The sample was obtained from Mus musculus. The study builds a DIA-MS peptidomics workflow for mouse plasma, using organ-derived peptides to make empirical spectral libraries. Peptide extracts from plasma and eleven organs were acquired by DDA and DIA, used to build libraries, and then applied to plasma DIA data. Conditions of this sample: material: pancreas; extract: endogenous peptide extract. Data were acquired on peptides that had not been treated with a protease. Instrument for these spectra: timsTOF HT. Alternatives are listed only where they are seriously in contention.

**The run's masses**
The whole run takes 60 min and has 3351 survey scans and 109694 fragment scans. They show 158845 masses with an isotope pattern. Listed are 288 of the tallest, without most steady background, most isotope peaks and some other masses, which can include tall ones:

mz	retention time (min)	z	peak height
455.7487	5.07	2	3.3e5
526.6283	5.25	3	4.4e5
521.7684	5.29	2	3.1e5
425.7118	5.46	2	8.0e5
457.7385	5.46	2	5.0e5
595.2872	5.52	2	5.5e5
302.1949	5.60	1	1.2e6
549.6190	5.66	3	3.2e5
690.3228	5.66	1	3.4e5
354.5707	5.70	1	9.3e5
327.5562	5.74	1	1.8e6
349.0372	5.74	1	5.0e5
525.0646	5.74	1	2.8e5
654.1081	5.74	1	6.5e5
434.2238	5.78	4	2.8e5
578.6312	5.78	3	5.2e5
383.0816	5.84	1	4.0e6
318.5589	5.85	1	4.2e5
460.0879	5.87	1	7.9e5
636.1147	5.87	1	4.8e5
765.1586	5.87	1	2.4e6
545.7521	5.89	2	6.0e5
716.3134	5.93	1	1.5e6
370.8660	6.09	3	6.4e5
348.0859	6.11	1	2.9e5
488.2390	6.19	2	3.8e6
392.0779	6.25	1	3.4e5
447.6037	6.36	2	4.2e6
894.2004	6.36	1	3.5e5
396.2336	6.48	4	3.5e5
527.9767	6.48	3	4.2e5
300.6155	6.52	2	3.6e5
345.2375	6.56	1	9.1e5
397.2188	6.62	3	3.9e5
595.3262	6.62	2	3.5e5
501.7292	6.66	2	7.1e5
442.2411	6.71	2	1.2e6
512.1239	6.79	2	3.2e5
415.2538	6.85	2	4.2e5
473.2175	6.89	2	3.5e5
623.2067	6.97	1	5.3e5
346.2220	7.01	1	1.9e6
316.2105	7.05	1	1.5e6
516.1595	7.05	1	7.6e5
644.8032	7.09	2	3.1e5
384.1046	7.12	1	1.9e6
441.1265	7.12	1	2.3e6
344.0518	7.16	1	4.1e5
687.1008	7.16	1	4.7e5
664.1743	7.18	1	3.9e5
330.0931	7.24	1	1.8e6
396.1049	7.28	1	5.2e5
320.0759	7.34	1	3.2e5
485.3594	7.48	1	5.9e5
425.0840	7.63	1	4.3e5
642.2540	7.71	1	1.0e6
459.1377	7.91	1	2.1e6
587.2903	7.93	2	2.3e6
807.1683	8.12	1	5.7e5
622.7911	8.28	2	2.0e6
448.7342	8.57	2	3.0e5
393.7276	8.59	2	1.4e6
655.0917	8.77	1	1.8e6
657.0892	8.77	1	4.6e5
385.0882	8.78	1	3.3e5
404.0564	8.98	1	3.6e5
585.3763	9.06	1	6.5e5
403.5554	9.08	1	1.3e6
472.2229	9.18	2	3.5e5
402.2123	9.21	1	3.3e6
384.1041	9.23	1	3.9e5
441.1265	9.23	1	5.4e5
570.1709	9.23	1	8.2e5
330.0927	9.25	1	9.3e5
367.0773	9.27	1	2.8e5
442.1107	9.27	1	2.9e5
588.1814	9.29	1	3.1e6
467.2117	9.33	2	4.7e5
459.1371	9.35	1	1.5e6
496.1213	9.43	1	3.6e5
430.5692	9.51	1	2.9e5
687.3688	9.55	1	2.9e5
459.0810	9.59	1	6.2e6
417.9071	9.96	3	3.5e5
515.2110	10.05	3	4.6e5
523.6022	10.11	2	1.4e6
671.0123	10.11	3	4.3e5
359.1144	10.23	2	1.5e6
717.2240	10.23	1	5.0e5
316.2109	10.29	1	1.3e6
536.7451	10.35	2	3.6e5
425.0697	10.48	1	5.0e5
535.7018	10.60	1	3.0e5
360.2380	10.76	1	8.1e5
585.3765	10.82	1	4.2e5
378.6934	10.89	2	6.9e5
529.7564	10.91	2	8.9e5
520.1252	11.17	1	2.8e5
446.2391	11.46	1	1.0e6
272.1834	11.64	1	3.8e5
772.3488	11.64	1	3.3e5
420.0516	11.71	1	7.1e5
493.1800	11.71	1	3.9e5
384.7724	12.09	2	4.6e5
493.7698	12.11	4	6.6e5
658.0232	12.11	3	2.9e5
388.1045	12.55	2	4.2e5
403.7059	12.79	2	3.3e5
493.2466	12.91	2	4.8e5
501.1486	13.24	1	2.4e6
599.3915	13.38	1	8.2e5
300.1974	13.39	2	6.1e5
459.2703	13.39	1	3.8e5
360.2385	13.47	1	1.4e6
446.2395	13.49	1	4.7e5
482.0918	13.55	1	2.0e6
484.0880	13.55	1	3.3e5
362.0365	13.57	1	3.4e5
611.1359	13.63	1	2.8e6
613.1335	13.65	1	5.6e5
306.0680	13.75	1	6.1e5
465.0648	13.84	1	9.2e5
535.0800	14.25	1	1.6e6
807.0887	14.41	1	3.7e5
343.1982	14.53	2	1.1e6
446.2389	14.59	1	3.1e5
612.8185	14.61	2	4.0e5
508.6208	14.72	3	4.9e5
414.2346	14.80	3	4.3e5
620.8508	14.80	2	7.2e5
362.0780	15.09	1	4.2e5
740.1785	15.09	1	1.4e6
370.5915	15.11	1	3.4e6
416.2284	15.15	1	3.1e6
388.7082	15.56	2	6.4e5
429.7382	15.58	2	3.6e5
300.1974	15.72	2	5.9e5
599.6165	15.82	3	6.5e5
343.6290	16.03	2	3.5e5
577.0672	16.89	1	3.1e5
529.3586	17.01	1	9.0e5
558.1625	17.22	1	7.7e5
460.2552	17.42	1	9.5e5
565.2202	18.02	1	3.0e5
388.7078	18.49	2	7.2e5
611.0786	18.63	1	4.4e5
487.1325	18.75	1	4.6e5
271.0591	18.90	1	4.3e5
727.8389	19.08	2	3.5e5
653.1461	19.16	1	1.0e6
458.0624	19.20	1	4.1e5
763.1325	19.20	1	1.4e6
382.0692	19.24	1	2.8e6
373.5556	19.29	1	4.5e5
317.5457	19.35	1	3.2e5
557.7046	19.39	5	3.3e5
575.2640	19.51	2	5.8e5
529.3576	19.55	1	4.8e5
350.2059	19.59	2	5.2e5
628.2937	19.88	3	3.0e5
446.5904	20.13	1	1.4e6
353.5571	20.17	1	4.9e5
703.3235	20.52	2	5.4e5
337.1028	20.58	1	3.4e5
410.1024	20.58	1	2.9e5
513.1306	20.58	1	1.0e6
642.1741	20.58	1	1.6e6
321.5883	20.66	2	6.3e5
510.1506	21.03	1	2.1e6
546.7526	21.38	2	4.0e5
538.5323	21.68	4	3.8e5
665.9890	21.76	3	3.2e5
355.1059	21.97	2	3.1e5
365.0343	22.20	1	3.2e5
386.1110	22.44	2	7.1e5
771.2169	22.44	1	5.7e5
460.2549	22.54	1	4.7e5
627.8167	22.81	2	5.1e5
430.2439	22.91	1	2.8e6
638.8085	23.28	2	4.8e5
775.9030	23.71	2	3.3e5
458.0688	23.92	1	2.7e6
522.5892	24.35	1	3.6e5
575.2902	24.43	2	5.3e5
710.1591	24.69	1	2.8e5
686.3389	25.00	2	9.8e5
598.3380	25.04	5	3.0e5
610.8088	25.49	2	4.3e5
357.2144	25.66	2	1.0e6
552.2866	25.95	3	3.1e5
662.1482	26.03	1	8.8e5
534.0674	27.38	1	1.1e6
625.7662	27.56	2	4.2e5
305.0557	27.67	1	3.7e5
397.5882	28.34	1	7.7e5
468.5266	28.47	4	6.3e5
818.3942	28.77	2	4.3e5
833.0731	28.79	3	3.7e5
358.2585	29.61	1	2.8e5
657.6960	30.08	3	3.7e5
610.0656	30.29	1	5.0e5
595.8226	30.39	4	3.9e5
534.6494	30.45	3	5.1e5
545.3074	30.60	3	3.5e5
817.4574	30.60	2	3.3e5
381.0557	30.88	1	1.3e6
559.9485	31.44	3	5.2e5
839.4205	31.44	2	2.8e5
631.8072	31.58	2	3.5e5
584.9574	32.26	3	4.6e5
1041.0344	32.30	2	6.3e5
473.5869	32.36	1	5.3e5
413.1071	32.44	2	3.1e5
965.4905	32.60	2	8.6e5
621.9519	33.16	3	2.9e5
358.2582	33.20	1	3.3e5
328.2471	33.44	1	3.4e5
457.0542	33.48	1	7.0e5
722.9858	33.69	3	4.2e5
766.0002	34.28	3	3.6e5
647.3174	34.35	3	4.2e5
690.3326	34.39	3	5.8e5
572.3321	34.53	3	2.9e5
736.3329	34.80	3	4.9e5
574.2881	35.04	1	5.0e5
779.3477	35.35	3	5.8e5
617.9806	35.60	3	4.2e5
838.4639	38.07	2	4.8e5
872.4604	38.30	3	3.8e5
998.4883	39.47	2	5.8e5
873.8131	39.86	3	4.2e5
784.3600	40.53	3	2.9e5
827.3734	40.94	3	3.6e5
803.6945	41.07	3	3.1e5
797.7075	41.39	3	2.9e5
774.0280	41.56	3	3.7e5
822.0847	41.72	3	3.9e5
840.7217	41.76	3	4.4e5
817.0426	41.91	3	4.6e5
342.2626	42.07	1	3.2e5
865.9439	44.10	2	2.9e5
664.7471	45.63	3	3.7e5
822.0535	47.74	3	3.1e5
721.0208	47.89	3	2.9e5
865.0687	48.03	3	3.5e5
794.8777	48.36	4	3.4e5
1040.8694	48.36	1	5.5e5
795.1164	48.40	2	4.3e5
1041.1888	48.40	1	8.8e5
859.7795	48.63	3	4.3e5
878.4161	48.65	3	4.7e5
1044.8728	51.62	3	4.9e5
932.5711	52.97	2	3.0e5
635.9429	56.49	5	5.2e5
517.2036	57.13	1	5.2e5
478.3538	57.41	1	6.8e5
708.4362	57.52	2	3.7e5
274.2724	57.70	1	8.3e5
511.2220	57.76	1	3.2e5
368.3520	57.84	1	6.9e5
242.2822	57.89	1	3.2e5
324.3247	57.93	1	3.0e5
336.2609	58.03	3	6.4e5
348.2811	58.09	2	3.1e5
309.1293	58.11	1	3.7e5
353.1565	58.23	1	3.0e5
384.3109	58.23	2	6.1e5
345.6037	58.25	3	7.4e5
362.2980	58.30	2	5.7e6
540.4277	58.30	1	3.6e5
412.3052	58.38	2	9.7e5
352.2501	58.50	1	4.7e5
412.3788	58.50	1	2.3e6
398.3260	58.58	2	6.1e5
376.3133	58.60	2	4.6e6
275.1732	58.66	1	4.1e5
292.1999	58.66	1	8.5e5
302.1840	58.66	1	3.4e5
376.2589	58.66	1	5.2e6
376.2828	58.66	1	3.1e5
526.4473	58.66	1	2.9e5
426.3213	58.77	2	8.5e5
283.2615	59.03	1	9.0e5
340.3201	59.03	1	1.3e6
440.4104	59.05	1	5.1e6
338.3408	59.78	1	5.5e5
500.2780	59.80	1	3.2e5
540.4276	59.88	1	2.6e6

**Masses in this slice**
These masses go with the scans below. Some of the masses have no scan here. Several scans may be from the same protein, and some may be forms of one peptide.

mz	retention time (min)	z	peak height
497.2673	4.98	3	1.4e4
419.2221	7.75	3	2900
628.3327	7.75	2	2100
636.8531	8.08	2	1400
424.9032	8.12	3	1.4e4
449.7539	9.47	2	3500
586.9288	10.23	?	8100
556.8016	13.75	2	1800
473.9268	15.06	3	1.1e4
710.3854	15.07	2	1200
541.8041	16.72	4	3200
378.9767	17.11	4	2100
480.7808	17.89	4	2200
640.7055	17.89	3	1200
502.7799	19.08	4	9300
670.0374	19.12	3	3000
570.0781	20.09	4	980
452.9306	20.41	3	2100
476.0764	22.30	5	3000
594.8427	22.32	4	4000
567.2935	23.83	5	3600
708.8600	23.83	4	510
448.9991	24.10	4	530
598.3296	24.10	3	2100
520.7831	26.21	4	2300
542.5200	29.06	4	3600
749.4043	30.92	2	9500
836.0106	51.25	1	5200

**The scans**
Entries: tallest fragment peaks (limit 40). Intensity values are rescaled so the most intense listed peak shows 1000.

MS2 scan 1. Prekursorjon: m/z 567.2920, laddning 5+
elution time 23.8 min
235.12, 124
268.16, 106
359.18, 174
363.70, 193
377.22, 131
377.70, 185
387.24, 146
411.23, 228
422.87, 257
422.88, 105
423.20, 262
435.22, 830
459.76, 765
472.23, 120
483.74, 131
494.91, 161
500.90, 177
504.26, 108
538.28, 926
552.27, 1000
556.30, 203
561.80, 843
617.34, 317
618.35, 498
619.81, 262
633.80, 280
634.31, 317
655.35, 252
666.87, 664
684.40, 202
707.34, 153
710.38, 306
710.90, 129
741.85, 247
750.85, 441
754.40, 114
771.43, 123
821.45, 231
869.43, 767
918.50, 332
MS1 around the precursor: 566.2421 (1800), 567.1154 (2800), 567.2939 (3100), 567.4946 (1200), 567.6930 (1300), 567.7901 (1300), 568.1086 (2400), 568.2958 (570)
Likeliest peptide: FARELHDPHYFSPIGFPHKRPHF
Estimated probability: 99%
Explained peaks:
ion	m/z
y4	556.30
y5 +K	684.40
y6 +H	821.45
y6 2+	411.23
y7 +P	918.50
y7 2+	459.76
y9 2+ +GF	561.80
y10 2+ +I	618.35
y11 2+ +P	666.87
y12 2+ +S	710.38
y16 3+	655.35
b4	504.26
b5 +L	617.34
b6 +H	754.40
b6 2+	377.70
b7 +D	869.43
b7 2+	435.22
b8 2+ +P	483.74
b9 2+ +H	552.27
b10 2+ +Y	633.80
b10 3+	422.87
b11 2+ +F	707.34
b12 2+ +S	750.85
b12 3+	500.90
b12-H2O 2+	741.85
b10 3+ 13C	423.20

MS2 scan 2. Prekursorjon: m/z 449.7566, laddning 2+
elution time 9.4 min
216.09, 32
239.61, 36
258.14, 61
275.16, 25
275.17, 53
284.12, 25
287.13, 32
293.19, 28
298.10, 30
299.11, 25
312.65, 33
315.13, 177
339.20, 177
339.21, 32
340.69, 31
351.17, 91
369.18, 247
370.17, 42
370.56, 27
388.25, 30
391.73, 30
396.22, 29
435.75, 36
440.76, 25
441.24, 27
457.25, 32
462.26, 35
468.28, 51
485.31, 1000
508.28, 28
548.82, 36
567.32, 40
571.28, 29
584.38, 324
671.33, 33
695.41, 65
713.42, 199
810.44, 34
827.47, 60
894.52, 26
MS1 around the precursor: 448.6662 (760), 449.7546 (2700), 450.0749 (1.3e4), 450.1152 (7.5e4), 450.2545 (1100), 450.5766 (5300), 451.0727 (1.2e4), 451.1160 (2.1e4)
Likeliest peptide: ANEVPIQK
Estimated probability: 98%
Explained peaks:
ion	m/z
y2 +QK	275.17
y3 +I	388.25
y4 +P	485.31
y5 +V	584.38
y6 +E	713.42
y7 +N	827.47
b3 +ANE	315.13
y2-NH3	258.14
y4-NH3	468.28
y6-H2O	695.41
y7-NH3	810.44
b3-NH3	298.10
a3	287.13
p-NH3 2+	441.24

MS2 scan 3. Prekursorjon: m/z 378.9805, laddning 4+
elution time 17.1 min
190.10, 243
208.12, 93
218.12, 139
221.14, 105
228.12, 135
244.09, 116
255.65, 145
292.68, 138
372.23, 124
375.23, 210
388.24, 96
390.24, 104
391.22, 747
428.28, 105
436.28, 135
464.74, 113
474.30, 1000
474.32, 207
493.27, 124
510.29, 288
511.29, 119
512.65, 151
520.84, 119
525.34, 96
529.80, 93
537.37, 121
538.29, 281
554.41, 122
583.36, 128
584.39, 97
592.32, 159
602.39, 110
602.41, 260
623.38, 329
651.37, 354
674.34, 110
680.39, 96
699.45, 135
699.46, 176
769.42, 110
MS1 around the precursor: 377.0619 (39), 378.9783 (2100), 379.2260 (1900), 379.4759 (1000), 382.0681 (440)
Likeliest peptide: RPHFLYPKSRLV
Estimated probability: 90%
Explained peaks:
ion	m/z
y4	474.30
y5 +K	602.39
y6 +P	699.45
b3 +RPH	391.22
b4 +F	538.29
b5 +L	651.37
y5-H2O	584.39
b8-H2O 2+	511.29
a4	510.29
a5	623.38

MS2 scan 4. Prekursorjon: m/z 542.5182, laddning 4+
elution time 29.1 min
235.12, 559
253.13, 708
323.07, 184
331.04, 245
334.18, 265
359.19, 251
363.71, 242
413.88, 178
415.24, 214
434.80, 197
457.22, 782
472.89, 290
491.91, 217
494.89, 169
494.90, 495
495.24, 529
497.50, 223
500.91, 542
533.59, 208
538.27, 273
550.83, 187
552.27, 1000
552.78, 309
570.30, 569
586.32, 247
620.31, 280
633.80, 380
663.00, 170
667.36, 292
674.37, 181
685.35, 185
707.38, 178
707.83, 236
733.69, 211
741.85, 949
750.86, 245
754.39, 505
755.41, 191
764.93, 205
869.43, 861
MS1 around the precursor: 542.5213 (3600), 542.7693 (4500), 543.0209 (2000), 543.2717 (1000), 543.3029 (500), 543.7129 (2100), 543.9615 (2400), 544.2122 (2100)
Relative to scan 1, this peptide measures about 665.38 Da lighter. Recurring here: scan 1's b6, b7, b9 2+, b10 2+, b12 2+ and b12 3+. Moved by the same mass, divided by the ion's charge: scan 1's y7 to 253.13 (y2 here), y11 2+ to 334.18 (y6 2+ here).
Likeliest peptide: FARELHDPHYFSPIGFPH
Estimated probability: 90%
Explained peaks:
ion	m/z
y2 +PH	253.13
y4 +GF	457.22
y5 +I	570.30
y6 +P	667.36
y6 2+	334.18
b6	754.39
b7 +D	869.43
b9 2+ +PH	552.27
b10 2+ +Y	633.80
b12 2+ +FS	750.86
b12 3+	500.91
y2-H2O	235.12
b12-H2O 2+	741.85
internal-PIGF	415.24

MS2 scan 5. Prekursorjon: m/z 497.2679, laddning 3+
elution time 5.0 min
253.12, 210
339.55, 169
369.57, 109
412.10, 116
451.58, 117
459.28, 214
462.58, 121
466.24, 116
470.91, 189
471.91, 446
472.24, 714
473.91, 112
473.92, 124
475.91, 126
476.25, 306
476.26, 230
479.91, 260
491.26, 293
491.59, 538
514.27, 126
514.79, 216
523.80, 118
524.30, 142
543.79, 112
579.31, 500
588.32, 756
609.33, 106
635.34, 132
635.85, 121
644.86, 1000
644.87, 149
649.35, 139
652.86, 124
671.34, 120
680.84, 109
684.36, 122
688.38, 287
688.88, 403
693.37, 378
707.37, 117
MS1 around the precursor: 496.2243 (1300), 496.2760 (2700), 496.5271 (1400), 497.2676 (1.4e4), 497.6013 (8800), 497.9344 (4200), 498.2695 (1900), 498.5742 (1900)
Likeliest peptide: NSLEEAKKKKEDA
Estimated probability: 99%
Explained peaks:
ion	m/z
y8 2+	459.28
y9 2+ +E	523.80
y10 2+ +E	588.32
y11 2+ +L	644.86
y12 2+ +S	688.38
b9 2+	514.79
y10-H2O 2+	579.31
y11-H2O 2+	635.85
p-H2O 3+	491.26
p-NH3 3+	491.59
y9 2+ 13C	524.30
y12 2+ 13C	688.88

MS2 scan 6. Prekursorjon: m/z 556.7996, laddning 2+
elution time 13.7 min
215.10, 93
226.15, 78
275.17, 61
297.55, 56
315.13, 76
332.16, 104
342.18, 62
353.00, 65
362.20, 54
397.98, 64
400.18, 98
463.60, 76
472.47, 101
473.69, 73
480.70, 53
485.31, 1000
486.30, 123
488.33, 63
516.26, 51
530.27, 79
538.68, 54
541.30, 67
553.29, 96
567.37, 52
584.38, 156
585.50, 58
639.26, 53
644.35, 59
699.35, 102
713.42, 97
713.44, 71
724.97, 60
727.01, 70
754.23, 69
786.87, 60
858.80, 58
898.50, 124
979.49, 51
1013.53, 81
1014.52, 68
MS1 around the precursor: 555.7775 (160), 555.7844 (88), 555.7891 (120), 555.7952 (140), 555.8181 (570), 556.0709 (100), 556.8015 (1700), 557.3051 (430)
Against scan 2, the neutral mass is about 214.09 Da heavier. The peaks in common include scan 2's y2, y4, y5 and y6.
Likeliest peptide: VDANEVPIQK
Estimated probability: 99%
Explained peaks:
ion	m/z
y2 +QK	275.17
y4 +PI	485.31
y5 +V	584.38
y6 +E	713.42
y8 +AN	898.50
y9 +D	1013.53
b2 +VD	215.10
b4 +AN	400.18

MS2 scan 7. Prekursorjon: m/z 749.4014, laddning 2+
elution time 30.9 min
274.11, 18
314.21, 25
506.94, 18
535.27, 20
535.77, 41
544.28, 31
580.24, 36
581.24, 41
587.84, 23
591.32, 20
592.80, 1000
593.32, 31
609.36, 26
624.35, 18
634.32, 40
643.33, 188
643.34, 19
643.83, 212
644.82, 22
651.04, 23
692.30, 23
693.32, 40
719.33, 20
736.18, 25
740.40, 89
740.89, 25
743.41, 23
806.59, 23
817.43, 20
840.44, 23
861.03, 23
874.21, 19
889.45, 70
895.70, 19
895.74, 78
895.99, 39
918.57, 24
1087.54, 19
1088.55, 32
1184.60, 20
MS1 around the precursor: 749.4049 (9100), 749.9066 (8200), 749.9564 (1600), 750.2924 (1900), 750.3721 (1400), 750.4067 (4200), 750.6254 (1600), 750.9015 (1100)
Likeliest peptide: IVTPPTPVIPDDHP
Estimated probability: 90%
Explained peaks:
ion	m/z
y5	580.24
y6 +I	693.32
y8 +PV	889.45
y10 +PT	1087.54
y10 2+	544.28
y11 +P	1184.60
y11 2+	592.80
y12 2+ +T	643.33
b3 +IVT	314.21
b6 +PPT	609.36
b9 +PVI	918.57
y10-H2O 2+	535.27
y12-H2O 2+	634.32
p-H2O 2+	740.40
p-NH3 2+	740.89
y12 2+ 13C	643.83

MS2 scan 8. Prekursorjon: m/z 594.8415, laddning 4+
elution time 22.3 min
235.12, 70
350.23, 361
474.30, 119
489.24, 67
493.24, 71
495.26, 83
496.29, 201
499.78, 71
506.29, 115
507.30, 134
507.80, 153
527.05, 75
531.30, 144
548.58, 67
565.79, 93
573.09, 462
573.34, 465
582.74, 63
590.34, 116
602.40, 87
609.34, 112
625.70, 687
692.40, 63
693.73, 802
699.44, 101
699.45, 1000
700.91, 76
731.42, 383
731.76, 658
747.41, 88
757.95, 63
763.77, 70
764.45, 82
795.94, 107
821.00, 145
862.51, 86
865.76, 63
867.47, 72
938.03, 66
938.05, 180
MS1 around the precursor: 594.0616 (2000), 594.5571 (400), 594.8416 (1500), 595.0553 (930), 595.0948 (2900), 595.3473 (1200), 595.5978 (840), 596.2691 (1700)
Compared with scan 3, the neutral mass is about 863.44 Da heavier. Shared peaks include scan 3's y4, y5 and y6.
Likeliest peptide: SPIGFPHKRPHFLYPKSRLV
Estimated probability: 90%
Explained peaks:
ion	m/z
y4	474.30
y5 +K	602.40
y6 +P	699.45
y6 2+	350.23
y7 +Y	862.51
y13 2+	821.00
y15 2+ +PH	938.05
y15 3+	625.70
y17 3+ +GF	693.73
y18 3+ +I	731.42
y19 3+ +P	763.77
y19 4+	573.09
p-H2O 4+	590.34
internal-PH	235.12
y19 4+ 13C	573.34
y18 3+ 13C	731.76

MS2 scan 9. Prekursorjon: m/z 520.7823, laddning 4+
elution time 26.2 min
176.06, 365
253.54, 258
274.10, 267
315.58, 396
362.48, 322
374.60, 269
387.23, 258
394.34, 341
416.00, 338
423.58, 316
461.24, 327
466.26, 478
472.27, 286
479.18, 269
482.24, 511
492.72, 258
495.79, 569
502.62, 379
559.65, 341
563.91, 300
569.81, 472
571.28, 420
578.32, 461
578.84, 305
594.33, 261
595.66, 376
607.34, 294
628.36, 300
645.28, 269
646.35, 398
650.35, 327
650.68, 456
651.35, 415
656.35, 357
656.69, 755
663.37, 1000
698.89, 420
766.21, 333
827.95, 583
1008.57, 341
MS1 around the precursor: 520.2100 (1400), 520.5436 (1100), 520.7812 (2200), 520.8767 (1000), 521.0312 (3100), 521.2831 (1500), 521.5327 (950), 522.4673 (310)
Likeliest peptide: (+42.01)-AEGKAGGAAGLFAKQMQKKF
Estimated probability: 90%
Explained peaks:
ion	m/z
y8	1008.57
y9 2+ +F	578.32
y10 3+ +L	423.58
y11 2+ +G	663.37
y12 2+ +A	698.89
y12 3+	466.26
y17 3+	594.33
y19 3+ +EG	656.35
y9-NH3 2+	569.81

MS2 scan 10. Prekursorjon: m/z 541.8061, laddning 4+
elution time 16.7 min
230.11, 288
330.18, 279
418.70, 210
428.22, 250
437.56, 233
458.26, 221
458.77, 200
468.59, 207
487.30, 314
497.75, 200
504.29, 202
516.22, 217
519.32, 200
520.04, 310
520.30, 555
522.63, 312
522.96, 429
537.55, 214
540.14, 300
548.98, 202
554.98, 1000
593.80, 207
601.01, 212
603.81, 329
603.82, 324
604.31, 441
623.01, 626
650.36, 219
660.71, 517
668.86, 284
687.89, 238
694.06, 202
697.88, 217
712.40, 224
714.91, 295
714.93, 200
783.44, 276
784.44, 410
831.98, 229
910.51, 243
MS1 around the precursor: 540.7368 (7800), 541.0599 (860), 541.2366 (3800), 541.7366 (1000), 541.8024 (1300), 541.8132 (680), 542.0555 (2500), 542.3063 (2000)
Relative to scan 8, this peptide measures about 212.14 Da lighter. Shifted by that mass, divided by the ion's charge: scan 8's y6 to 487.30 (y4 here), y7 to 650.36 (y5 here), y15 2+ to 831.98 (y13 2+ here), y15 3+ to 554.98 (y13 3+ here), y17 3+ to 623.01 (y15 3+ here).
Likeliest peptide: SPIGFPHKRPHFLYPKSR
Estimated probability: 90%
Explained peaks:
ion	m/z
y4	487.30
y5 +Y	650.36
y7 +FL	910.51
y11 2+	714.91
y12 2+ +H	783.44
y12 3+	522.63
y13 2+ +P	831.98
y13 3+	554.98
y15 3+ +GF	623.01
y16 3+ +I	660.71
p-NH3 4+	537.55
internal-PHKR	519.32
y12 3+ 13C	522.96

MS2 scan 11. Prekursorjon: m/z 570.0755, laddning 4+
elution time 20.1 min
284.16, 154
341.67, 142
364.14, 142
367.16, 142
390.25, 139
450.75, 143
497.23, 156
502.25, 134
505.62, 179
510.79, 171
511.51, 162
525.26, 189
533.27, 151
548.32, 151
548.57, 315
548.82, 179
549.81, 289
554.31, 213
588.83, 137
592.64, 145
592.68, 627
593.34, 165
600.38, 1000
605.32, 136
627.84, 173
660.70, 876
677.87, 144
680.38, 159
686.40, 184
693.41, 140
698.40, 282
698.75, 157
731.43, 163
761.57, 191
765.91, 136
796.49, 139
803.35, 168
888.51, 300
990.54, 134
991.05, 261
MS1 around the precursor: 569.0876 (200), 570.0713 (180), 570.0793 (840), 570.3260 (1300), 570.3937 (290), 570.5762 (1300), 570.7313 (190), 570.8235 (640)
Relative to scan 8, this peptide measures about 99.06 Da lighter. Moved by the same mass, divided by the ion's charge: that scan's y6 to 600.38 (y5 here), y15 2+ to 888.51 (y14 2+ here), y15 3+ to 592.68 (y14 3+ here), y17 3+ to 660.70 (y16 3+ here), y18 3+ to 698.40 (y17 3+ here).
Likeliest peptide: SPIGFPHKRPHFLYPKSRL
Estimated probability: 90%
Explained peaks:
ion	m/z
y5	600.38
y14 2+	888.51
y14 3+	592.68
y16 2+ +GF	990.54
y16 3+	660.70
y17 3+ +I	698.40
y18 4+ +P	548.32
b9 2+	510.79
b11 2+ +PH	627.84
b13 3+ +FL	505.62
y18 4+ 13C	548.57
y18 4+ 13C2	548.82
y16 2+ 13C	991.05

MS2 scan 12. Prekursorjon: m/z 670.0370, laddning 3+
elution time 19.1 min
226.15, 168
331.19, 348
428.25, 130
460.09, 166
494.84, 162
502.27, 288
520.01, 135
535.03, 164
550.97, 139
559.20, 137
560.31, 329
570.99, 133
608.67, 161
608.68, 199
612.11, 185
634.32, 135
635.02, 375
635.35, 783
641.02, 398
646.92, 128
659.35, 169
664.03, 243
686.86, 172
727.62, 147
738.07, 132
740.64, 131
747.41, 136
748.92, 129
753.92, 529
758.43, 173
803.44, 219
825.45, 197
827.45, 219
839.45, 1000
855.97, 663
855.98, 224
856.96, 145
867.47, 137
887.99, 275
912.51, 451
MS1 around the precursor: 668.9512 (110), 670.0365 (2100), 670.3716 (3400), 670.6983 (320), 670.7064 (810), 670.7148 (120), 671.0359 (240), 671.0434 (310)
Relative to scan 10, the neutral mass is about 156.11 Da lighter. Shifted by that mass, divided by the ion's charge: scan 10's y4 to 331.19 (y3 here), y13 2+ to 753.92 (y12 2+ here), y16 3+ to 608.67 (y15 3+ here).
Likeliest peptide: SPIGFPHKRPHFLYPKS
Estimated probability: 90%
Explained peaks:
ion	m/z
y3 +PKS	331.19
y12 2+	753.92
y13 2+ +F	827.45
y14 2+ +G	855.97
y15 2+ +I	912.51
y15 3+	608.67
y16 3+ +P	641.02
b5	502.27
b14 2+	839.45
b15 2+ +P	887.99
b13-H2O 2+	748.92
p-H2O 3+	664.03
internal-PK	226.15

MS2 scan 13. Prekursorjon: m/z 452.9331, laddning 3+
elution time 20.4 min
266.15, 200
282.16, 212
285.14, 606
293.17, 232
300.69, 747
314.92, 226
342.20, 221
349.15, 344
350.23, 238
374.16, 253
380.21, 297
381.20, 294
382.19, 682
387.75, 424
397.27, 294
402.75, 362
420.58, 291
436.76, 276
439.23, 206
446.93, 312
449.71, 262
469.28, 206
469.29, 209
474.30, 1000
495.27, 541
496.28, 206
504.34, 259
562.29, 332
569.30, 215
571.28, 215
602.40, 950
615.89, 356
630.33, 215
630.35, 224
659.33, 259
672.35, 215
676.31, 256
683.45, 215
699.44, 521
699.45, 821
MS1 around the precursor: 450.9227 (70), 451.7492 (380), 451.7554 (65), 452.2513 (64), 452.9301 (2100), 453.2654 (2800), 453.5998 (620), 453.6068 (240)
Relative to scan 3, the neutral mass is about 156.12 Da lighter. The peaks in common include that scan's y4, y5 and y6.
Likeliest peptide: PHFLYPKSRLV
Estimated probability: 99%
Explained peaks:
ion	m/z
y4	474.30
y5 +K	602.40
y6 +P	699.45
y6 2+	350.23
b3 +PHF	382.19
b4 +L	495.27
p-H2O 3+	446.93
internal-PKSR	469.29

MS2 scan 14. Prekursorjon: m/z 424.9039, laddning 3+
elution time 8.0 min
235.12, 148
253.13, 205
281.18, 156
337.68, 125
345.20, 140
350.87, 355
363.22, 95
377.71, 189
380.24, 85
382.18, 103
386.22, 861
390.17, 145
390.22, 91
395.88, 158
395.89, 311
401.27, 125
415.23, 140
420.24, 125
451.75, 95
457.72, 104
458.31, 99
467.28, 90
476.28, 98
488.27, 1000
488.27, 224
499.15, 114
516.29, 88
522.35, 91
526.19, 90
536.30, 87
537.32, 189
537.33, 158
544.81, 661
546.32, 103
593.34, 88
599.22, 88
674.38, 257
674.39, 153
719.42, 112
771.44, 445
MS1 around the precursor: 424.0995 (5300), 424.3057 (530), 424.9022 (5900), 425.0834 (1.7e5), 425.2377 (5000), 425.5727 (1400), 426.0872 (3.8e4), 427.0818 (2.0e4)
Relative to scan 12, this peptide measures about 735.40 Da lighter. Moved by the same mass, divided by the ion's charge: scan 12's y12 2+ to 386.22 (y6 2+ here), y14 2+ to 488.27 (y8 2+ here), y15 2+ to 544.81 (y9 2+ here), y16 3+ to 395.89 (y10 3+ here).
Likeliest peptide: SPIGFPHKRPH
Estimated probability: 99%
Explained peaks:
ion	m/z
y2 +PH	253.13
y4 +KR	537.32
y5 +H	674.38
y6 +P	771.44
y6 2+	386.22
y8 2+ +GF	488.27
y9 2+ +I	544.81
y10 2+ +P	593.34
y10 3+	395.89
y6-NH3 2+	377.71
y9-NH3 2+	536.30

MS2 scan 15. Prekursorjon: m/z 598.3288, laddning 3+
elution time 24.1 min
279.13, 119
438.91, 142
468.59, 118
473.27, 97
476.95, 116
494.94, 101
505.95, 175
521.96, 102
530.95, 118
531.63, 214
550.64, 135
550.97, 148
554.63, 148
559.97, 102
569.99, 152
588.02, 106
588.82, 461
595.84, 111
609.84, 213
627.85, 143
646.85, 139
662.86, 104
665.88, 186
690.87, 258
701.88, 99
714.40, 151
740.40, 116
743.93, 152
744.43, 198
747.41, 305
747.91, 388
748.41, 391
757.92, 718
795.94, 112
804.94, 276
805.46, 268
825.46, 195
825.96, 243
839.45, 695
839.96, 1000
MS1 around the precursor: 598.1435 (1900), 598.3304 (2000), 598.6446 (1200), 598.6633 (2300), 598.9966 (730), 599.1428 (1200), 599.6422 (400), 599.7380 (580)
Relative to scan 12, this peptide measures about 215.12 Da lighter. The peaks in common include scan 12's b14 2+. Shifted by that mass, divided by the ion's charge: that scan's y14 2+ to 748.41 (y12 2+ here), y15 2+ to 804.94 (y13 2+ here).
Likeliest peptide: SPIGFPHKRPHFLYP
Estimated probability: 90%
Explained peaks:
ion	m/z
y2 +YP	279.13
y12 2+	748.41
y13 2+ +I	804.94
b11 2+	627.85
b13 2+ +FL	757.92
b14 2+ +Y	839.45
b14 2+ 13C	839.96

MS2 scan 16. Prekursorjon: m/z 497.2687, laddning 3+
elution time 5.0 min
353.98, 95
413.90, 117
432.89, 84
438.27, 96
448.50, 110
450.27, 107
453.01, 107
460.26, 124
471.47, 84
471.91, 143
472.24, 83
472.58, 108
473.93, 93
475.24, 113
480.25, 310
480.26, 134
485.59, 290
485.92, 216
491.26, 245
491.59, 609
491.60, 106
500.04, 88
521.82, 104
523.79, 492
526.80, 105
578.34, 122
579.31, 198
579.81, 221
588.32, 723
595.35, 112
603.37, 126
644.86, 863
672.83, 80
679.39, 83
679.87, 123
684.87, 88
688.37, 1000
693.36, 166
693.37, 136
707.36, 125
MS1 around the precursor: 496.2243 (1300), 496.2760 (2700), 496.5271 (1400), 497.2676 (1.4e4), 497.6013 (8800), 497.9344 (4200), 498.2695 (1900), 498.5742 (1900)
Same precursor as scan 5 and at about the same time. The peaks in common include that scan's y9 2+, y10 2+, y11 2+ and y12 2+.
Likeliest peptide: NSLEEAKKKKEDA
Estimated probability: 90%
Explained peaks:
ion	m/z
y9 2+	523.79
y10 2+ +E	588.32
y11 2+ +L	644.86
y12 2+ +S	688.37
y8-H2O 2+	450.27
y10-H2O 2+	579.31
y10-NH3 2+	579.81
y12-NH3 2+	679.87
p-H2O 3+	491.26
p-NH3 3+	491.59

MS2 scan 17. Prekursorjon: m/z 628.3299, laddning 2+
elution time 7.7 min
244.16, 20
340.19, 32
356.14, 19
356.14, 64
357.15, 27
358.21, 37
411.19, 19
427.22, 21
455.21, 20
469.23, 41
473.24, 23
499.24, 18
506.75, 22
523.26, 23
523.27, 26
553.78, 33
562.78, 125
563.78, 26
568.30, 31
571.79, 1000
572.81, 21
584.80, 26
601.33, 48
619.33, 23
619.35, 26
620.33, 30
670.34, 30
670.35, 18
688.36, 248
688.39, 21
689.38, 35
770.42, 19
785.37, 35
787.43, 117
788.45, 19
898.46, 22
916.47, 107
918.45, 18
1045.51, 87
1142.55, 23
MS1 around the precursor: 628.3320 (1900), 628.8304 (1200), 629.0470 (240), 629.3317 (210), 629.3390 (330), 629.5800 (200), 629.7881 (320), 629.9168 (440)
Likeliest peptide: LPEEVSKDNPK
Estimated probability: 99%
Explained peaks:
ion	m/z
y2 +PK	244.16
y3 +N	358.21
y4 +D	473.24
y5 +K	601.33
y6 +S	688.36
y7 +V	787.43
y8 +E	916.47
y9 +E	1045.51
y9 2+	523.27
y10 +P	1142.55
y10 2+	571.79
b3 +LPE	340.19
b4 +E	469.23
b5 +V	568.30
b8 +SKD	898.46
b9 2+ +N	506.75
y6-H2O	670.35
y10-H2O 2+	562.78
p-H2O 2+	619.33
internal-PEE	356.14
internal-PEEV	455.21

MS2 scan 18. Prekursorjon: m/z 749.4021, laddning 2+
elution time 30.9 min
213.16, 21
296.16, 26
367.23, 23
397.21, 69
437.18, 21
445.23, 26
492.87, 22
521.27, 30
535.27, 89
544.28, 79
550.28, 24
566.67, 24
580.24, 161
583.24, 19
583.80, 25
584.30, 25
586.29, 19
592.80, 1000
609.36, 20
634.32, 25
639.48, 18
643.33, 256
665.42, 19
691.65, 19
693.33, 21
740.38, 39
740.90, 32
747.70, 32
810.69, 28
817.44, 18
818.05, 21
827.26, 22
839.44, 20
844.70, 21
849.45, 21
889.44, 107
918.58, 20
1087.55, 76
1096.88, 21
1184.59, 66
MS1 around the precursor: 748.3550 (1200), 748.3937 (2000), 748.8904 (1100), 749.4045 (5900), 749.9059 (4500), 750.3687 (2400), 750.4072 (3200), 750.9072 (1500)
The same precursor as scan 7 and at about the same time. Recurring here: scan 7's y5, y6, y8, y10, y10 2+, y11, y11 2+ and y12 2+.
Likeliest peptide: IVTPPTPVIPDDHP
Estimated probability: 90%
Explained peaks:
ion	m/z
y5	580.24
y6 +I	693.33
y8 +PV	889.44
y8 2+	445.23
y10 +PT	1087.55
y10 2+	544.28
y11 +P	1184.59
y11 2+	592.80
y12 2+ +T	643.33
b2 +IV	213.16
b6	609.36
b9 +PVI	918.58
y10-H2O 2+	535.27
y11-H2O 2+	583.80
y12-H2O 2+	634.32
p-NH3 2+	740.90
internal-TPP	296.16
y11-H2O 2+ 13C	584.30

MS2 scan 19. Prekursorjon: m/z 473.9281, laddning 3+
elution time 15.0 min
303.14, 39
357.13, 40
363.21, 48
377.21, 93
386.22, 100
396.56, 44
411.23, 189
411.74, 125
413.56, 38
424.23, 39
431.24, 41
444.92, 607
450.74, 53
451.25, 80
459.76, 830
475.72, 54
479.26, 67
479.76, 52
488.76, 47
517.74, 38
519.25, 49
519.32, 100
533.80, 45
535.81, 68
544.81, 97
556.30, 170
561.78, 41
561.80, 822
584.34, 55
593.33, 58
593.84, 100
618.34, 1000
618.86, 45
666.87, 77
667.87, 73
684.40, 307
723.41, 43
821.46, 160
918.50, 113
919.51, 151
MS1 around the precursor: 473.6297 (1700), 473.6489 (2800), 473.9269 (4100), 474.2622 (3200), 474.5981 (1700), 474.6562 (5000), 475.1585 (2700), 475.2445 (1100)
Relative to scan 14, the neutral mass is about 147.07 Da heavier. Moved by the same mass, divided by the ion's charge: scan 14's y4 to 684.40 (y5 here), y5 to 821.46 (y6 here), y6 to 918.50 (y7 here), y6 2+ to 459.76 (y7 2+ here), y8 2+ to 561.80 (y9 2+ here).
Likeliest peptide: SPIGFPHKRPHF
Estimated probability: 99%
Explained peaks:
ion	m/z
y2 +HF	303.14
y4 +RP	556.30
y5 +K	684.40
y6 +H	821.46
y6 2+	411.23
y7 +P	918.50
y7 2+	459.76
y9 2+ +GF	561.80
y10 2+ +I	618.34
y11 2+ +P	666.87
y11 3+	444.92
y7-NH3 2+	451.25
b8-NH3 2+	424.23
internal-PHK	363.21
internal-PHKR	519.32

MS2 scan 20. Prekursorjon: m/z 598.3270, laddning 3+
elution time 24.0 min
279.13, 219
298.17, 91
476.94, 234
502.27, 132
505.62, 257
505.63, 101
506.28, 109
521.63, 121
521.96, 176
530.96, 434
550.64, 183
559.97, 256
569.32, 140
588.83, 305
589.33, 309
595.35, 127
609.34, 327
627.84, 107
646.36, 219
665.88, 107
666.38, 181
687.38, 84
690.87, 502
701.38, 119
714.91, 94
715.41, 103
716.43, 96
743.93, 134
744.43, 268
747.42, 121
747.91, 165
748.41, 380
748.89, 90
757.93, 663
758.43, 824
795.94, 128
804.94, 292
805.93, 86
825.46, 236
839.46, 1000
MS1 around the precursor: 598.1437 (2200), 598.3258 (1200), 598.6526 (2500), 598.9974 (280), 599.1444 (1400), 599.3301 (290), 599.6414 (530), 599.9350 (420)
The same precursor as scan 15 and at about the same time. Recurring here: that scan's b11 2+, b13 2+, b14 2+, y2, y12 2+ and y13 2+.
Likeliest peptide: SPIGFPHKRPHFLYP
Estimated probability: 99%
Explained peaks:
ion	m/z
y2 +YP	279.13
y10 2+	646.36
y12 2+ +GF	748.41
y13 2+ +I	804.94
y14 3+ +P	569.32
b3 +SPI	298.17
b5 +GF	502.27
b11 2+	627.84
b12 2+ +F	701.38
b13 2+ +L	757.93
b14 2+ +Y	839.46
b13 2+ 13C	758.43

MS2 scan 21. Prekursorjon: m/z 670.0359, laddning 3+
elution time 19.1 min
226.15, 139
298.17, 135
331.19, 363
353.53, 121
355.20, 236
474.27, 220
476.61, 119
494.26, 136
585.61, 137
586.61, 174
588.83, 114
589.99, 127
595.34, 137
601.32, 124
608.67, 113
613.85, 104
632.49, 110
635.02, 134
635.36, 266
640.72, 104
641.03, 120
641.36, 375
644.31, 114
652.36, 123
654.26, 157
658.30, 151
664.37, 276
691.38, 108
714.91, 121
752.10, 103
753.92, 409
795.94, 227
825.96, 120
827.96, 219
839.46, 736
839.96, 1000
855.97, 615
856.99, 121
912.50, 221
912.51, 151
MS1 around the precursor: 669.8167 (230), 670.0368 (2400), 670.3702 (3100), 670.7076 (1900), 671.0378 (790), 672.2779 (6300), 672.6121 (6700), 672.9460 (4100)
Same precursor as scan 12 and at about the same time. The peaks in common include that scan's b14 2+, y3, y12 2+, y14 2+, y15 2+ and y16 3+.
Likeliest peptide: SPIGFPHKRPHFLYPKS
Estimated probability: 90%
Explained peaks:
ion	m/z
y3 +PKS	331.19
y4 +Y	494.26
y12 2+	753.92
y14 2+ +GF	855.97
y15 2+ +I	912.50
y16 3+ +P	641.03
b3 +SPI	298.17
b4 +G	355.20
b14 2+	839.46
p-NH3 3+	664.37
b14 2+ 13C	839.96

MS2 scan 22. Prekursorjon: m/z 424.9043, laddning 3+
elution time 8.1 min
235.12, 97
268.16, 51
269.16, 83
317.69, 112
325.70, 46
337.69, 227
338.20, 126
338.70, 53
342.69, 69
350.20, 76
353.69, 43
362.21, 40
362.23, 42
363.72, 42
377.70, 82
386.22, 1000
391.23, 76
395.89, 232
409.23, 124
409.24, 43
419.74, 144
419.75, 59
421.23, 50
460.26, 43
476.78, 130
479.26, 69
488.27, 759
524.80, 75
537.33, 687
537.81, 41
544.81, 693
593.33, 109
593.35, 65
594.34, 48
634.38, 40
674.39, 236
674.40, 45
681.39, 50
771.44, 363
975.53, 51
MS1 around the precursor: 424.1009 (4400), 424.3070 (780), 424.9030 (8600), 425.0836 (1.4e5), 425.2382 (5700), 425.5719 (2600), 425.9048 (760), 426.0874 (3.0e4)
Same precursor as scan 14 and at about the same time. Recurring here: scan 14's y4, y5, y6, y6 2+, y8 2+, y9 2+, y10 2+ and y10 3+.
Likeliest peptide: SPIGFPHKRPH
Estimated probability: 99%
Explained peaks:
ion	m/z
y3 +RPH	409.23
y4 +K	537.33
y5 +H	674.39
y5 2+	337.69
y6 +P	771.44
y6 2+	386.22
y8 +GF	975.53
y8 2+	488.27
y9 2+ +I	544.81
y10 2+ +P	593.33
y10 3+	395.89

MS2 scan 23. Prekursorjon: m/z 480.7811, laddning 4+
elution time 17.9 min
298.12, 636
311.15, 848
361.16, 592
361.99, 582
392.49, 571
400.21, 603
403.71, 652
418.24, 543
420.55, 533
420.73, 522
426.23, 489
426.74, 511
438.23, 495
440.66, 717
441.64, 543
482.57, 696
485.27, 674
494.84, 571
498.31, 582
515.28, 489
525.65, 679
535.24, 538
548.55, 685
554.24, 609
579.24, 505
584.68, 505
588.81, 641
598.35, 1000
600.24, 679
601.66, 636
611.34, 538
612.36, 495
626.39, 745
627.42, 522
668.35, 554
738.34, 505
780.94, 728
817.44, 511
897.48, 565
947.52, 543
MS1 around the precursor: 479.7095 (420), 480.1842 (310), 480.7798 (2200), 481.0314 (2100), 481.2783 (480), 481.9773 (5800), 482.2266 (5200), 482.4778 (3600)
Likeliest peptide: INKEIQNAVQGVKHIKT
Estimated probability: 90%
Explained peaks:
ion	m/z
y4	498.31
y5 +K	626.39
b4	485.27
b5 +I	598.35
b7 2+ +QN	420.73

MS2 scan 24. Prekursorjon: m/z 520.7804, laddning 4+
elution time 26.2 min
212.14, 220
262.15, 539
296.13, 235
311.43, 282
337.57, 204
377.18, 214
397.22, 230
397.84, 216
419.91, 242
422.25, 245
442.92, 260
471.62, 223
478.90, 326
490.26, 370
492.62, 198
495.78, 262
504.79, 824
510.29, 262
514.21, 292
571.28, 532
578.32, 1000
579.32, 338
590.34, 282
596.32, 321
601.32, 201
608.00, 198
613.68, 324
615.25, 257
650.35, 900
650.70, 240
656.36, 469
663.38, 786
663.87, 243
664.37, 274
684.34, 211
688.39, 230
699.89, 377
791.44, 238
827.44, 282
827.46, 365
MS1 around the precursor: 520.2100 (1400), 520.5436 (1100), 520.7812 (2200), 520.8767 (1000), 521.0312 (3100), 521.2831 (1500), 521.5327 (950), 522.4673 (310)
The same precursor as scan 9 and at about the same time. Shared peaks include scan 9's y9 2+, y11 2+ and y19 3+.
Likeliest peptide: (+42.01)-AEGKAGGAAGLFAKQMQKKF
Estimated probability: 90%
Explained peaks:
ion	m/z
y8 2+	504.79
y9 2+ +F	578.32
y11 2+ +GL	663.38
y15 2+	791.44
y19 3+	656.36
b8	684.34
b18 3+	596.32

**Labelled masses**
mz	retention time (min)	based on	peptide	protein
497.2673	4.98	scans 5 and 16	NSLEEAKKKKEDA	Clu
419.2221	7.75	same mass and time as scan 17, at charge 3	LPEEVSKDNPK	Clu
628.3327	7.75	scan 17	LPEEVSKDNPK	Clu
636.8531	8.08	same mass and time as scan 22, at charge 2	SPIGFPHKRPH	Clu
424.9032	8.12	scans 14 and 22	SPIGFPHKRPH	Clu
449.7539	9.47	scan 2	ANEVPIQK	Gatm
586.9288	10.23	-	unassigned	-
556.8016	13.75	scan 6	VDANEVPIQK	Gatm
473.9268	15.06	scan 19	SPIGFPHKRPHF	Clu
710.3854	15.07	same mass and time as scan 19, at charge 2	SPIGFPHKRPHF	Clu
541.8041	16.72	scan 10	SPIGFPHKRPHFLYPKSR	Clu
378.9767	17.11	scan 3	RPHFLYPKSRLV	Clu
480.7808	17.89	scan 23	INKEIQNAVQGVKHIKT	Clu
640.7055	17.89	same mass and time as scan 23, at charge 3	INKEIQNAVQGVKHIKT	Clu
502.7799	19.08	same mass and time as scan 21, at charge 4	SPIGFPHKRPHFLYPKS	Clu
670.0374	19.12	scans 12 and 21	SPIGFPHKRPHFLYPKS	Clu
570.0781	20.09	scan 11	SPIGFPHKRPHFLYPKSRL	Clu
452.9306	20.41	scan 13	PHFLYPKSRLV	Clu
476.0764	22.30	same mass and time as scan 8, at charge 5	SPIGFPHKRPHFLYPKSRLV	Clu
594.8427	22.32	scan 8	SPIGFPHKRPHFLYPKSRLV	Clu
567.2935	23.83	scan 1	FARELHDPHYFSPIGFPHKRPHF	Clu
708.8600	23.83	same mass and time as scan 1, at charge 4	FARELHDPHYFSPIGFPHKRPHF	Clu
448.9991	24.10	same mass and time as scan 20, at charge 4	SPIGFPHKRPHFLYP	Clu
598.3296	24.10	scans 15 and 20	SPIGFPHKRPHFLYP	Clu
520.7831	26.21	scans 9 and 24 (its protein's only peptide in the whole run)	(+42.01)-AEGKAGGAAGLFAKQMQKKF	Bin2 (rests on one peptide)
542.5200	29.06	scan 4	FARELHDPHYFSPIGFPH	Clu
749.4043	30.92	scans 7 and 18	IVTPPTPVIPDDHP	Gatm
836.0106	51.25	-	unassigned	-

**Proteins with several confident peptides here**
- Scans 1, 3, 4, 5, 8, 10, 11, 12, 13, 14, 15, 16, 17, 19, 20, 21, 22 and 23: 14 peptides of Clusterin (Clu, Q06890). These scans cover residues 41-57, 71-83, 195-225 and 418-428 of its 448 residues.
- Scans 2, 6, 7 and 18: 3 peptides of Glycine amidinotransferase, mitochondrial (Gatm, Q9D964). These scans cover residues 337-350 and 372-381 of its 423 residues.